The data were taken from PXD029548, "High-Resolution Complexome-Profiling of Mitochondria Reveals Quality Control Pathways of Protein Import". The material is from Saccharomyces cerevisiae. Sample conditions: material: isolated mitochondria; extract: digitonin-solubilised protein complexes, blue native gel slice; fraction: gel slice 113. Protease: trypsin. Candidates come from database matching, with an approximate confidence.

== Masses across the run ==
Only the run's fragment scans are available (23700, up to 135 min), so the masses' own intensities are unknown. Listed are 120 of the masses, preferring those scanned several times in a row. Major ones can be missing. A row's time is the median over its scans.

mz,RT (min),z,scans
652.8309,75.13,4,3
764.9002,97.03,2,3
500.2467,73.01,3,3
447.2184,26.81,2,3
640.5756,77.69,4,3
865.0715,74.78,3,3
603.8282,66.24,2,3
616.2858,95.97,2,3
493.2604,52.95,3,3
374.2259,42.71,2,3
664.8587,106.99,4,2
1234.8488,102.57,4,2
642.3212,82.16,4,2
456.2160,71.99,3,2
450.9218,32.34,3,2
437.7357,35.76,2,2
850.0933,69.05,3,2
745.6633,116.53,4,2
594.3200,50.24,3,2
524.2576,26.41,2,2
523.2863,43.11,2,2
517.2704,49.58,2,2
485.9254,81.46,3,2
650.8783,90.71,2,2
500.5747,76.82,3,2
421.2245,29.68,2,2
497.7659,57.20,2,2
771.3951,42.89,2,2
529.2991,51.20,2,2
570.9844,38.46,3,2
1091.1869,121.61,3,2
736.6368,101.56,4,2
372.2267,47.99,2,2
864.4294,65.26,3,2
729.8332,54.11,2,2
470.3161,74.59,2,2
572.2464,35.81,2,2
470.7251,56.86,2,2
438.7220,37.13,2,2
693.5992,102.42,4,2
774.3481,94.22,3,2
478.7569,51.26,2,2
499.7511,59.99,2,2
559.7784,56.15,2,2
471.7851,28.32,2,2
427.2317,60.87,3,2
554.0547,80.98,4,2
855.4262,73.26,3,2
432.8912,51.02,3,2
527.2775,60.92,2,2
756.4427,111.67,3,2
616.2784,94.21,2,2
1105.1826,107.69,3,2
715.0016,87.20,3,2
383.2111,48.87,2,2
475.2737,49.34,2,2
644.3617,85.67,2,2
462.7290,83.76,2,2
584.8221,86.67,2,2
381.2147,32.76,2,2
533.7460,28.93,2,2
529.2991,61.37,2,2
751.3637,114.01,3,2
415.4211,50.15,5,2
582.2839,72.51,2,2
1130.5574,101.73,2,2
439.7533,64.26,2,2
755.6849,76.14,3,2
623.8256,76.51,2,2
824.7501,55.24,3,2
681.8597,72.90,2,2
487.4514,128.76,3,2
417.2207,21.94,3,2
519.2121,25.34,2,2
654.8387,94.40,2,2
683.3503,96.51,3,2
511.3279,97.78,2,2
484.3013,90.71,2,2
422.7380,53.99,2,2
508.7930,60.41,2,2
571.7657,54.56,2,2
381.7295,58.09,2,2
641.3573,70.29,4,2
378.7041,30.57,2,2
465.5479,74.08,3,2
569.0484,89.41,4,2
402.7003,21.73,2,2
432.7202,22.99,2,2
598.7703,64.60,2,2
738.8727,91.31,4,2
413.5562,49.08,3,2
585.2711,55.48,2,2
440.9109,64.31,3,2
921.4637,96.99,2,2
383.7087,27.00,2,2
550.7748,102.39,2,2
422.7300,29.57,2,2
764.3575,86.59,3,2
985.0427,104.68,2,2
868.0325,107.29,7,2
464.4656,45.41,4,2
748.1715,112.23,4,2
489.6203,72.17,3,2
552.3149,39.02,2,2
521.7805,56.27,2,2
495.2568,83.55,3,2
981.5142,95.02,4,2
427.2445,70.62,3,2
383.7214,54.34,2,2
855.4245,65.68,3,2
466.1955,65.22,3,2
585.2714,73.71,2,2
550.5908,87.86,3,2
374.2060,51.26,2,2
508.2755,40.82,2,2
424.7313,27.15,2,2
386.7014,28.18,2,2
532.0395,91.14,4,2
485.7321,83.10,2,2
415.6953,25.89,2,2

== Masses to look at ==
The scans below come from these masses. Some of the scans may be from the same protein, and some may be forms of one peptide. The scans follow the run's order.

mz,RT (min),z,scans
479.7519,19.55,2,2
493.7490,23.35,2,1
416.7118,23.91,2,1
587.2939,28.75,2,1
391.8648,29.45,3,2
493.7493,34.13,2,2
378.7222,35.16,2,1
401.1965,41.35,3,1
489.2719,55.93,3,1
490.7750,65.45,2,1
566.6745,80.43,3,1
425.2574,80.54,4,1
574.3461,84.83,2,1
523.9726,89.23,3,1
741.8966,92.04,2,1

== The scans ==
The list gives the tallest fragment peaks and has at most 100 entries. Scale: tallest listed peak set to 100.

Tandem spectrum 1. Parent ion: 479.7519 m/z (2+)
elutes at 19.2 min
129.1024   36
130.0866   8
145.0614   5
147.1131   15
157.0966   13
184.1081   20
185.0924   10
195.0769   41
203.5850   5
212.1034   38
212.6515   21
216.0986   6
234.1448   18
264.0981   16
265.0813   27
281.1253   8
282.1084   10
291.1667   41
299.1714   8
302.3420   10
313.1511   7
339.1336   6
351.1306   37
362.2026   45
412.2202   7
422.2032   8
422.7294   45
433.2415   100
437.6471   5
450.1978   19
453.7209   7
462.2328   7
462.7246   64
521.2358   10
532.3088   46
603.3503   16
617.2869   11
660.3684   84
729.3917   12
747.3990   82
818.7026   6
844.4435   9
Likeliest peptide: NPSGAVAAGSK
Match confidence: 99%
Source protein: 2-oxoglutarate dehydrogenase, mitochondrial (KGD1, P20967)
Fragment matches:
129.1024 → y1-H2O
130.0866 → y1-NH3
145.0614 → internal SG
147.1131 → y1
157.0966 → internal PS-CO
184.1081 → a2
185.0924 → internal PS
195.0769 → b2-NH3
212.1034 → b2
216.0986 → internal SGA
234.1448 → y2
281.1253 → b3-H2O
282.1084 → b3-NH3
291.1667 → y3
299.1714 → internal GAVA
313.1511 → internal PSGA
339.1336 → b4-NH3
362.2026 → y4
412.2202 → internal PSGAV
422.7294 → y10^2
433.2415 → y5
532.3088 → y6
603.3503 → y7
660.3684 → y8
729.3917 → y9-H2O
747.3990 → y9

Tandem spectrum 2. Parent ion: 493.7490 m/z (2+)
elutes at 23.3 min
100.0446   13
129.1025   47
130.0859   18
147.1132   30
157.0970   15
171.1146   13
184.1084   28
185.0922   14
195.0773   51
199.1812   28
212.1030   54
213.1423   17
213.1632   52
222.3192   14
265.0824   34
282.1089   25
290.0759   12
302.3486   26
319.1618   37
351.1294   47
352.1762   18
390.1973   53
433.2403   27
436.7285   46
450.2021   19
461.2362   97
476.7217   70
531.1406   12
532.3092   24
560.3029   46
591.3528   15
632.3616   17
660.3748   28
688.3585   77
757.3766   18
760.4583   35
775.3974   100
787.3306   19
Relative to scan 1, the neutral mass is about 27.99 Da heavier. Recurring here: scan 1's b2 and y1. Shifted by that mass: that scan's y3 to 319.1618, y4 to 390.1973, y5 to 461.2362, y6 to 560.3029, y8 to 688.3585.
Likeliest peptide: NPSGAVAAGS[Formyl]K
Match confidence: 90%
Source protein: 2-oxoglutarate dehydrogenase, mitochondrial (KGD1, P20967)
Fragment matches:
129.1025 → y1-H2O
130.0859 → y1-NH3
147.1132 → y1
157.0970 → internal PS-CO
171.1146 → internal AV
184.1084 → a2
185.0922 → internal PS
195.0773 → b2-NH3
212.1030 → b2
282.1089 → b3-NH3
319.1618 → y3
390.1973 → y4
436.7285 → y10^2
461.2362 → y5
560.3029 → y6
688.3585 → y8
775.3974 → y9

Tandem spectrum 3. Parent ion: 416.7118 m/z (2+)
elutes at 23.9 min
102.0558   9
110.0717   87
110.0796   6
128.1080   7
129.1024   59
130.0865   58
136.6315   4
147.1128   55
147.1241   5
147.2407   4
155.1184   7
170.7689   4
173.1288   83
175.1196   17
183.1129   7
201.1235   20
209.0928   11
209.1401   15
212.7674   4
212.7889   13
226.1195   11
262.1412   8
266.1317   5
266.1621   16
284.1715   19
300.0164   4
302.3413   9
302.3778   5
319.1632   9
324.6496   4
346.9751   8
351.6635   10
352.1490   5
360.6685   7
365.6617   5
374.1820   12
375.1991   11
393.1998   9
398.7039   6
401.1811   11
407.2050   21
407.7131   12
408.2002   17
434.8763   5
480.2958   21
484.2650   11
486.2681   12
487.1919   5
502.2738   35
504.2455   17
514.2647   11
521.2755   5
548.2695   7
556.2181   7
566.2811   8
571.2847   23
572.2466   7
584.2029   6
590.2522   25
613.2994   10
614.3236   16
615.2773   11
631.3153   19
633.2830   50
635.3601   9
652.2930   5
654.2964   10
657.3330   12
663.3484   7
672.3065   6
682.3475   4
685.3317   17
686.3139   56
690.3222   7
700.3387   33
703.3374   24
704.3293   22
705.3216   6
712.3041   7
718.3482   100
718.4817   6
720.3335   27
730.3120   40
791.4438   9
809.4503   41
Likeliest peptide: [Formyl]-RESLGDK
Match confidence: 45%
Could also be: RES[Formyl]LGDK, probability 30%; another sequence or form, probability 25%
The site of the modification is ambiguous.
Source protein: 2-oxoglutarate dehydrogenase, mitochondrial (KGD1, P20967), if the peptide is right
Fragment matches, taking the likeliest candidate:
102.0558 → imm. E
129.1024 → y1-H2O
130.0865 → y1-NH3
147.1128 → y1
262.1412 → y2
319.1632 → y3
401.1811 → b3
407.7131 → p-H2O^2
408.2002 → p-NH3^2
486.2681 → a4
514.2647 → b4
571.2847 → b5
686.3139 → b6

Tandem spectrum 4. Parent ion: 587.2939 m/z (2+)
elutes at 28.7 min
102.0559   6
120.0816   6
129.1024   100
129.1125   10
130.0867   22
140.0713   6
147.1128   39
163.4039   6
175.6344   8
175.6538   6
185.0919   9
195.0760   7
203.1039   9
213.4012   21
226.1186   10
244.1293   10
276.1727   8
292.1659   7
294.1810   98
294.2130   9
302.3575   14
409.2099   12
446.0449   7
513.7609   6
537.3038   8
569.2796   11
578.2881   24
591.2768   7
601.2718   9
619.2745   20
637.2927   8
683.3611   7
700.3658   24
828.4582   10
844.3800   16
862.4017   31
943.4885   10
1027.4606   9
Likeliest peptide: ETDKYKDFK
Match confidence: 99%
Source protein: 2-oxoglutarate dehydrogenase, mitochondrial (KGD1, P20967)
Fragment matches:
102.0559 → a1
120.0816 → imm. F
129.1024 → y1-H2O
130.0867 → y1-NH3
147.1128 → y1
203.1039 → a2
244.1293 → internal DK
276.1727 → y2-H2O
292.1659 → internal KY
294.1810 → y2
409.2099 → y3
513.7609 → y8-H2O^2
537.3038 → y4
578.2881 → p-H2O^2
619.2745 → b5-H2O
700.3658 → y5
828.4582 → y6
862.4017 → b7-H2O
943.4885 → y7

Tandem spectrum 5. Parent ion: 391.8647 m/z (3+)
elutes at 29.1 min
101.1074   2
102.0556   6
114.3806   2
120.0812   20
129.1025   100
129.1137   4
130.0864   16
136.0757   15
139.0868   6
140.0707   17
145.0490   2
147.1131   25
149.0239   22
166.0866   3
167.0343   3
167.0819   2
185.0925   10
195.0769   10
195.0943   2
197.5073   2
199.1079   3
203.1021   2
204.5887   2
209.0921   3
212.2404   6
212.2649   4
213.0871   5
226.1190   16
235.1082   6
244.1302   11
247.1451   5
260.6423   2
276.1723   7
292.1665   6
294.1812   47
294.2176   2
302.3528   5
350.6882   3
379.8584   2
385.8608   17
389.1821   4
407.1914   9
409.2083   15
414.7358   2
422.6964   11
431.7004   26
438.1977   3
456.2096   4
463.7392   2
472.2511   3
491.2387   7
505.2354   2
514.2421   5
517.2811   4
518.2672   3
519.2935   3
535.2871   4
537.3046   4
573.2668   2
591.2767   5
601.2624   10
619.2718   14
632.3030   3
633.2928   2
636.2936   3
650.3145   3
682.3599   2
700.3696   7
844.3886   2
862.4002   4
The same neutral mass as scan 4, at another charge and at about the same time. Recurring here: scan 4's y1, y2, y3, y4 and y5.
Likeliest peptide: ETDKYKDFK
Match confidence: 99%
Source protein: 2-oxoglutarate dehydrogenase, mitochondrial (KGD1, P20967)
Fragment matches:
101.1074 → imm. K
102.0556 → a1
120.0812 → imm. F
129.1025 → y1-H2O
130.0864 → y1-NH3
136.0757 → imm. Y
147.1131 → y1
203.1021 → a2
213.0871 → b2-H2O
244.1302 → internal DK
260.6423 → y4-NH3^2
276.1723 → y2-H2O
292.1665 → internal KY
294.1812 → y2
350.6882 → y5^2
385.8608 → p-H2O^3
407.1914 → internal DKY
409.2083 → y3
414.7358 → y6^2
431.7004 → b7-H2O^2
456.2096 → b4-H2O
463.7392 → y7-NH3^2
472.2511 → y7^2
505.2354 → b8-H2O^2
514.2421 → b8^2
519.2935 → y4-H2O
535.2871 → internal DKYK
537.3046 → y4
619.2718 → b5-H2O
682.3599 → y5-H2O
700.3696 → y5
862.4002 → b7-H2O

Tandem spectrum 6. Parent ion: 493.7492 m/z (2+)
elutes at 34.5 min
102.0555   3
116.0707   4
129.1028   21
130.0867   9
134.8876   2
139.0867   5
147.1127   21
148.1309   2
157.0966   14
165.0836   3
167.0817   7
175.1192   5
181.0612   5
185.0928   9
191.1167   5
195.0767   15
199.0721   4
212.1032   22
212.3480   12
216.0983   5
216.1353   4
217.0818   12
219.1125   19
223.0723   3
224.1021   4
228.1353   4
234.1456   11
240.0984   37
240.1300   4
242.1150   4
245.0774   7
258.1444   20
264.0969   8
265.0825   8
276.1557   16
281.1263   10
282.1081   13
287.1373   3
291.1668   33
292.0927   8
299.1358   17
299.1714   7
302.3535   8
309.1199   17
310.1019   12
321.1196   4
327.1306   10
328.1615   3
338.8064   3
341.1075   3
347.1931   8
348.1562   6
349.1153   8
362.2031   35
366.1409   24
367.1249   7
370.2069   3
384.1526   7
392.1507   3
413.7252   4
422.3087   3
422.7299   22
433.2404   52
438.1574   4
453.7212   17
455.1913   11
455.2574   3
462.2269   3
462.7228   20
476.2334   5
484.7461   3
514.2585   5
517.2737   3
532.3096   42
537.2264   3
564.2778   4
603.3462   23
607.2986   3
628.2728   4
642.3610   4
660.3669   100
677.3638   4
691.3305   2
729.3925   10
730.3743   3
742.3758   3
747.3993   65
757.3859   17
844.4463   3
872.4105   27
Against scan 1, the neutral mass is about 27.99 Da heavier. Shared peaks include that scan's y3, y4, y5, y6, y7, y8, y9 and y10^2. Shifted by that mass: that scan's b2 to 240.0984.
Likeliest peptide: [Formyl]-NPSGAVAAGSK
Match confidence: 80%
Could also be: another sequence or form, probability 20%
Source protein: 2-oxoglutarate dehydrogenase, mitochondrial (KGD1, P20967), if the peptide is right
Fragment matches:
129.1028 → y1-H2O
130.0867 → y1-NH3
147.1127 → y1
157.0966 → internal PS-CO
167.0817 → internal PS-H2O
185.0928 → internal PS
212.1032 → a2
216.0983 → internal SGA
216.1353 → y2-H2O
223.0723 → b2-NH3
224.1021 → internal PSG-H2O
228.1353 → internal GAV
234.1456 → y2
240.0984 → b2
242.1150 → internal PSG
258.1444 → y6-NH3^2
287.1373 → internal AAGS
291.1668 → y3
299.1358 → a3
299.1714 → internal GAVA
309.1199 → b3-H2O
310.1019 → b3-NH3
327.1306 → b3
362.2031 → y4
366.1409 → b4-H2O
367.1249 → b4-NH3
384.1526 → b4
413.7252 → y10-H2O^2
422.7299 → y10^2
433.2404 → y5
438.1574 → b5-NH3
455.1913 → b5
484.7461 → p-H2O^2
532.3096 → y6
537.2264 → b6-NH3
603.3462 → y7
642.3610 → y8-H2O
660.3669 → y8
729.3925 → y9-H2O
730.3743 → y9-NH3
747.3993 → y9
844.4463 → y10

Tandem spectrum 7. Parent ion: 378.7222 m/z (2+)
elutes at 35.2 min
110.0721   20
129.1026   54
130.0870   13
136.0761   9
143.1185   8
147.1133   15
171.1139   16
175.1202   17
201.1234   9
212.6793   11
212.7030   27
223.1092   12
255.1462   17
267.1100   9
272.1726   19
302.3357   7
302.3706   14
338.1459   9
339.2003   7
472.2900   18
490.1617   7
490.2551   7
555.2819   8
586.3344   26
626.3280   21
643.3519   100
Likeliest peptide: IGNSIPR
Match confidence: 99%
Source protein: Protein AFG1 (AFG1, P32317)
Fragment matches:
143.1185 → a2
171.1139 → b2
175.1202 → y1
201.1234 → internal SI
255.1462 → y2-NH3
272.1726 → y2
472.2900 → y4
586.3344 → y5
626.3280 → y6-NH3
643.3519 → y6

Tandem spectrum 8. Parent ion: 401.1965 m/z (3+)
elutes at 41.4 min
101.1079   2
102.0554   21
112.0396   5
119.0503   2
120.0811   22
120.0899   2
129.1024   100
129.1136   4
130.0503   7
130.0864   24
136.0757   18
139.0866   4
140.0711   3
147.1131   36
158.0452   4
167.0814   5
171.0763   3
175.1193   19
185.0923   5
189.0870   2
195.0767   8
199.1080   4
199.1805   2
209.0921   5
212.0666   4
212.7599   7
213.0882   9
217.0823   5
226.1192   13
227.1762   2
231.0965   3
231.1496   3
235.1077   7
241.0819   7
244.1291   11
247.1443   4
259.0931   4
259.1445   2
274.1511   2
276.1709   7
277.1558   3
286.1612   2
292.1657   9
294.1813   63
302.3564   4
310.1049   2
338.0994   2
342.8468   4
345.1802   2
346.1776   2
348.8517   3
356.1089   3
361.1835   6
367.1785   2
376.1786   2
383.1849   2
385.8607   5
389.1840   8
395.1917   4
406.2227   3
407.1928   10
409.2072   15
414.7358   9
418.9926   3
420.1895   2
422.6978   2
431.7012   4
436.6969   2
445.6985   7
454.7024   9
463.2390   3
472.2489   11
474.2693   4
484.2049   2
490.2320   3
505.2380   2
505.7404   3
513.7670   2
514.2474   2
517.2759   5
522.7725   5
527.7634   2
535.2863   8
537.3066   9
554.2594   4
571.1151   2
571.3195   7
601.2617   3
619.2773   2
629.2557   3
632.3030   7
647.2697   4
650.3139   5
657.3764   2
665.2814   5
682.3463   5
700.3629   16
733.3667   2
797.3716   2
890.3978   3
Against scan 4, the neutral mass is about 27.99 Da heavier. Shared peaks include scan 4's y1, y2, y3, y4 and y5.
Likeliest peptide: [Formyl]-ETDKYKDFK
Match confidence: 90%
Source protein: 2-oxoglutarate dehydrogenase, mitochondrial (KGD1, P20967)
Fragment matches:
101.1079 → imm. K
102.0554 → imm. E
120.0811 → imm. F
129.1024 → y1-H2O
130.0503 → a1
130.0864 → y1-NH3
136.0757 → imm. Y
147.1131 → y1
158.0452 → b1
189.0870 → internal TD-CO
217.0823 → internal TD
231.0965 → a2
241.0819 → b2-H2O
244.1291 → internal DK
259.0931 → b2
276.1709 → y2-H2O
277.1558 → y2-NH3
292.1657 → internal KY
294.1813 → y2
345.1802 → internal TDK
348.8517 → y8^3
356.1089 → b3-H2O
395.1917 → p-H2O^3
406.2227 → y6-NH3^2
407.1928 → internal DKY
409.2072 → y3
414.7358 → y6^2
445.6985 → b7-H2O^2
454.7024 → b7^2
463.2390 → y7-H2O^2
472.2489 → y7^2
484.2049 → b4-H2O
513.7670 → y8-H2O^2
522.7725 → y8^2
535.2863 → internal DKYK
537.3066 → y4
554.2594 → internal YKDF
647.2697 → b5-H2O
665.2814 → b5
700.3629 → y5
890.3978 → b7-H2O

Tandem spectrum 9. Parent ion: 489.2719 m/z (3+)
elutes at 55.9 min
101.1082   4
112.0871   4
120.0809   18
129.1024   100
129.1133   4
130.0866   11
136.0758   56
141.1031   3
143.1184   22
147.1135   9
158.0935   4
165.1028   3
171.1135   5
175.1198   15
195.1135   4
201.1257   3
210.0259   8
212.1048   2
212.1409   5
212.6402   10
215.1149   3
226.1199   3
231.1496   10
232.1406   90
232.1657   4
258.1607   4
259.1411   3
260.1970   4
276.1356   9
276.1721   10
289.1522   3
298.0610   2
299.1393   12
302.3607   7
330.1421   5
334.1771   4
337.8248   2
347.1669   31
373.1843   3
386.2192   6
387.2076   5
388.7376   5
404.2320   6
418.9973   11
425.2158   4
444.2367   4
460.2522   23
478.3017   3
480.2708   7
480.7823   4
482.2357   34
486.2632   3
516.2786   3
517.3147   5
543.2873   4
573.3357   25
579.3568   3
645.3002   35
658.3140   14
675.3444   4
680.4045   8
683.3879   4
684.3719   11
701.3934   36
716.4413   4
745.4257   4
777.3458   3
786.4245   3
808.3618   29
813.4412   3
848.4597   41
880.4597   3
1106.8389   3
Likeliest peptide: RESLGDKTTAFLK
Match confidence: 90%
Source protein: 2-oxoglutarate dehydrogenase, mitochondrial (KGD1, P20967)
Fragment matches:
101.1082 → imm. K
112.0871 → imm. R-NH3
120.0809 → imm. F
129.1024 → y1-H2O
129.1133 → a1
130.0866 → y1-NH3
147.1135 → y1
258.1607 → a2
260.1970 → y2
373.1843 → b3
444.2367 → b8^2
478.3017 → y4
486.2632 → b4
543.2873 → b5
579.3568 → y5
658.3140 → b6
680.4045 → y6
786.4245 → b7
Looks chimeric with: GLYYGSYR, 2+, precursor 489.74. Ions: b2 171.1135, y1 175.1198, b3 334.1771, y3 425.2158, y4 482.2357, y5 645.3002, y6 808.3618

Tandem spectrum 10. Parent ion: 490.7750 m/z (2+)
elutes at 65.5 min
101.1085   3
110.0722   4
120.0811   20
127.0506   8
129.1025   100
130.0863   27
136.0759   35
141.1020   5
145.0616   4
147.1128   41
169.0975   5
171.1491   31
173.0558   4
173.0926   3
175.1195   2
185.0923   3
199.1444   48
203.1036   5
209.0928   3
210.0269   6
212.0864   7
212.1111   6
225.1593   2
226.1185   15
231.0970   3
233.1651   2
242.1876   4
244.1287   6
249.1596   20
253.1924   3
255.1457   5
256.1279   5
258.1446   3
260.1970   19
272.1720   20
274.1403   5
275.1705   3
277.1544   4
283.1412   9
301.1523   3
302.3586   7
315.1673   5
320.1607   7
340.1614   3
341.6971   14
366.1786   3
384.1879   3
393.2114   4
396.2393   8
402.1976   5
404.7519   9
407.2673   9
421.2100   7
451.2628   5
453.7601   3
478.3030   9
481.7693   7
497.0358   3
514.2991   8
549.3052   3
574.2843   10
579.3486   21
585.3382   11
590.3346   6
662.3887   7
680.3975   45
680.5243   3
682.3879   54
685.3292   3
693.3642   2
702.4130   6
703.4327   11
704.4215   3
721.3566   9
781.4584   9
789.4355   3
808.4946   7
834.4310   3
Relative to scan 9, this peptide measures about 485.26 Da lighter. Recurring here: scan 9's y1, y2, y4, y5 and y6. Moved by the same mass: that scan's b6 to 173.0558 (b2 here).
Likeliest peptide: GDKTTAFLK
Match confidence: 99%
Source protein: 2-oxoglutarate dehydrogenase, mitochondrial (KGD1, P20967)
Fragment matches:
101.1085 → imm. K
120.0811 → imm. F
129.1025 → y1-H2O
130.0863 → y1-NH3
145.0616 → a2
147.1128 → y1
173.0558 → b2
242.1876 → y2-H2O
256.1279 → internal TTA-H2O
260.1970 → y2
274.1403 → internal TTA
283.1412 → b3-H2O
301.1523 → b3
320.1607 → internal TAF
384.1879 → b4-H2O
396.2393 → y7-NH3^2
402.1976 → b4
404.7519 → y7^2
407.2673 → y3
421.2100 → internal TTAF
478.3030 → y4
481.7693 → p-H2O^2
574.2843 → b6
579.3486 → y5
662.3887 → y6-H2O
680.3975 → y6
721.3566 → b7
808.4946 → y7
834.4310 → b8

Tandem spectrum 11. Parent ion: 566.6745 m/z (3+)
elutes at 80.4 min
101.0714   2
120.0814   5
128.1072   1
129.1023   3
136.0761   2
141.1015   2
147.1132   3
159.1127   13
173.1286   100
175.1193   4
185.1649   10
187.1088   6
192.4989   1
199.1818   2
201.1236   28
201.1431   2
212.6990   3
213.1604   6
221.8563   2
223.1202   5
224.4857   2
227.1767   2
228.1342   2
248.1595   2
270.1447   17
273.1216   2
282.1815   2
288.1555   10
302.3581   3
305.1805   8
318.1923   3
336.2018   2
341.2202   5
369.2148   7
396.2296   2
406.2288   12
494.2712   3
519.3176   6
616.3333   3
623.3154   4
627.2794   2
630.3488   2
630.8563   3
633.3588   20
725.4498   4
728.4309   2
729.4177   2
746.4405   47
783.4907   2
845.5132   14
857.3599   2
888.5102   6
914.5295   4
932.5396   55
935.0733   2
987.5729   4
Likeliest peptide: LVLLSGQVYTALHKR
Match confidence: 90%
Source protein: 2-oxoglutarate dehydrogenase, mitochondrial (KGD1, P20967)
Fragment matches:
101.0714 → imm. Q
136.0761 → imm. Y
175.1193 → y1
185.1649 → a2
213.1604 → b2
630.3488 → y11^2
630.8563 → y11^2 isotope
725.4498 → y6
888.5102 → y7
987.5729 → y8
Looks chimeric with: SLSVLNLTGTK, 2+, precursor 566.83. Ions: y1 147.1132, b2 201.1236, y2 248.1595, b3 288.1555, y3 305.1805, y4 406.2288, y5 519.3176, y6 633.3588, y7 746.4405, y8 845.5132, y9 932.5396

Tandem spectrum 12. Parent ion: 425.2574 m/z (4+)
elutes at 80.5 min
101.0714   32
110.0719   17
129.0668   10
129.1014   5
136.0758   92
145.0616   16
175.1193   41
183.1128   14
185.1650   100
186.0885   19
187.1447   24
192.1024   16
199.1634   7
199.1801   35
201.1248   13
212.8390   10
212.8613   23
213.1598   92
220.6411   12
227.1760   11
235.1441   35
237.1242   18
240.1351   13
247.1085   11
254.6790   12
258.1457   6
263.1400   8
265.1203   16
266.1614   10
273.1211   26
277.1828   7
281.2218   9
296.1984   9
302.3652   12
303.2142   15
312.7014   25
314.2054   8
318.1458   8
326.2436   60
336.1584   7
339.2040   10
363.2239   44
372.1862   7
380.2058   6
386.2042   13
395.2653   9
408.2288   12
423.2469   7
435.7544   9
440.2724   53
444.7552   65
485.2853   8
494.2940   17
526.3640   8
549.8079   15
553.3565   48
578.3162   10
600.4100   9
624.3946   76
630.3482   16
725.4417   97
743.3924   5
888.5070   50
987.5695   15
Same neutral mass as scan 11, at another charge and at about the same time. Shared peaks include that scan's b2, y1, y6, y7, y8 and y11^2.
Likeliest peptide: LVLLSGQVYTALHKR
Match confidence: 99%
Source protein: 2-oxoglutarate dehydrogenase, mitochondrial (KGD1, P20967)
Fragment matches:
101.0714 → imm. Q
110.0719 → imm. H
136.0758 → imm. Y
145.0616 → internal SG
175.1193 → y1
183.1128 → internal LS-H2O
185.1650 → a2
186.0885 → internal GQ
199.1801 → internal LL-CO
201.1248 → internal LS
213.1598 → b2
220.6411 → y3^2
227.1760 → internal LL
235.1441 → internal VY-CO
237.1242 → internal YT-CO
240.1351 → internal LSG-H2O
247.1085 → internal YT-H2O
258.1457 → internal LSG
263.1400 → internal VY
265.1203 → internal YT
266.1614 → internal HK
273.1211 → internal SGQ
277.1828 → y4^2
296.1984 → internal LLS-H2O
303.2142 → y2
312.7014 → y5^2
314.2054 → internal LLS
318.1458 → internal YTA-H2O
326.2436 → b3
336.1584 → internal YTA
363.2239 → y6^2
372.1862 → internal SGQV
386.2042 → internal LSGQ
423.2469 → y3-NH3
435.7544 → y7-H2O^2
440.2724 → y3
444.7552 → y7^2
485.2853 → y8-H2O^2
494.2940 → y8^2
526.3640 → b5
549.8079 → y9-NH3^2
553.3565 → y4
578.3162 → y10-NH3^2
624.3946 → y5
630.3482 → y11^2
725.4417 → y6
888.5070 → y7
987.5695 → y8

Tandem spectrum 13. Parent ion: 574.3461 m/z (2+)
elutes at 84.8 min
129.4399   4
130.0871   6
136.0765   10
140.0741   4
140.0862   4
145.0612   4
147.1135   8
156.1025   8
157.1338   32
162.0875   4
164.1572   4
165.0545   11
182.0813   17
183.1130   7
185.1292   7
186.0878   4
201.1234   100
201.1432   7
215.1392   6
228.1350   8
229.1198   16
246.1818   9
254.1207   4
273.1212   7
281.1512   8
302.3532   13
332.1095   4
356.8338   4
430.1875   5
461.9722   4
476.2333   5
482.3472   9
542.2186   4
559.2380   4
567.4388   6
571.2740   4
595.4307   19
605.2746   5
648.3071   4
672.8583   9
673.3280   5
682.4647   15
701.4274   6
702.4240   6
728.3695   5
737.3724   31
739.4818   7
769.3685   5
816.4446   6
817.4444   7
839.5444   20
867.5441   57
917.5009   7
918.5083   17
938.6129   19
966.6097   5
Likeliest peptide: RLVLLSGQVY
Match confidence: 99%
Source protein: 2-oxoglutarate dehydrogenase, mitochondrial (KGD1, P20967)
Fragment matches:
136.0765 → imm. Y
182.0813 → y1
273.1212 → internal SGQ
281.1512 → y2
482.3472 → b4
567.4388 → a5
595.4307 → b5
682.4647 → b6
739.4818 → b7
839.5444 → a8
867.5441 → b8
938.6129 → a9
966.6097 → b9

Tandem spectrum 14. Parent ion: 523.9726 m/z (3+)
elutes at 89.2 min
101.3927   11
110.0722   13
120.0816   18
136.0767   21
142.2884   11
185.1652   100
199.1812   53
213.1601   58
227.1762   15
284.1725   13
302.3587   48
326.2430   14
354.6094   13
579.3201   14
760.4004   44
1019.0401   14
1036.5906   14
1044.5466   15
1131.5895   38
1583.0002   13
Likeliest peptide: LVLLSGQVYT[Formyl]ALHK
Match confidence: 35%
Could also be: another sequence or form, probability 65%
Source protein: 2-oxoglutarate dehydrogenase, mitochondrial (KGD1, P20967), if the peptide is right
Fragment matches:
110.0722 → imm. H
136.0767 → imm. Y
185.1652 → a2
199.1812 → internal LL-CO
213.1601 → b2
227.1762 → internal LL
284.1725 → y2
326.2430 → b3
579.3201 → y5-H2O
760.4004 → y6
1044.5466 → y9
1131.5895 → y10

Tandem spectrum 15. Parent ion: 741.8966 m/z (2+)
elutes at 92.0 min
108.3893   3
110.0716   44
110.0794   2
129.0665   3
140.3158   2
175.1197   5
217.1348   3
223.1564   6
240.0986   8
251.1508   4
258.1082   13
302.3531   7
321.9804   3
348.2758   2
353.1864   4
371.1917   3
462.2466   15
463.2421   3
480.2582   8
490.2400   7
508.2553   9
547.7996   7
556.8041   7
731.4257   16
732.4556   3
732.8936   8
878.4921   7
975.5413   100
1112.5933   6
Likeliest peptide: EQLHPFPFAQLR
Match confidence: 99%
Source protein: 2-oxoglutarate dehydrogenase, mitochondrial (KGD1, P20967)
Fragment matches:
110.0716 → imm. H
175.1197 → y1
223.1564 → internal LH-CO
240.0986 → b2-H2O
251.1508 → internal LH
258.1082 → b2
353.1864 → b3-H2O
371.1917 → b3
480.2582 → a4
490.2400 → b4-H2O
508.2553 → b4
556.8041 → y9^2
731.4257 → y6
732.8936 → p-H2O^2
878.4921 → y7
975.5413 → y8
1112.5933 → y9

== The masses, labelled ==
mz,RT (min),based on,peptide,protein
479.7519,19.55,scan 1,NPSGAVAAGSK,KGD1
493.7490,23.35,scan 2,NPSGAVAAGS[Formyl]K,KGD1
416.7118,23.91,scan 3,[Formyl]-RESLGDK (only a guess),"KGD1, if the peptide is right"
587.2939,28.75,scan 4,ETDKYKDFK,KGD1
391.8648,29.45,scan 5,ETDKYKDFK,KGD1
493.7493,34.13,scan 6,[Formyl]-NPSGAVAAGSK (uncertain),"KGD1, if the peptide is right"
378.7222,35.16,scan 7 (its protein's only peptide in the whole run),IGNSIPR,AFG1 (rests on one peptide)
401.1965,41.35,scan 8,[Formyl]-ETDKYKDFK,KGD1
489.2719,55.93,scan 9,RESLGDKTTAFLK,KGD1
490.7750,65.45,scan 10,GDKTTAFLK,KGD1
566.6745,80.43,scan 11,LVLLSGQVYTALHKR,KGD1
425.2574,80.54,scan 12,LVLLSGQVYTALHKR,KGD1
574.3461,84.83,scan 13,RLVLLSGQVY,KGD1
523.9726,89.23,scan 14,LVLLSGQVYT[Formyl]ALHK (only a guess),"KGD1, if the peptide is right"
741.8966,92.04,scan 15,EQLHPFPFAQLR,KGD1

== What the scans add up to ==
- Scans 1, 2, 4, 5, 8, 9, 10, 11, 12, 13 and 15: 7 peptides of 2-oxoglutarate dehydrogenase, mitochondrial (KGD1, P20967). These scans cover residues 892-920, 922-933, 971-979 and 986-996 of its 1014 residues. Scans 3, 6 and 14 may belong here too.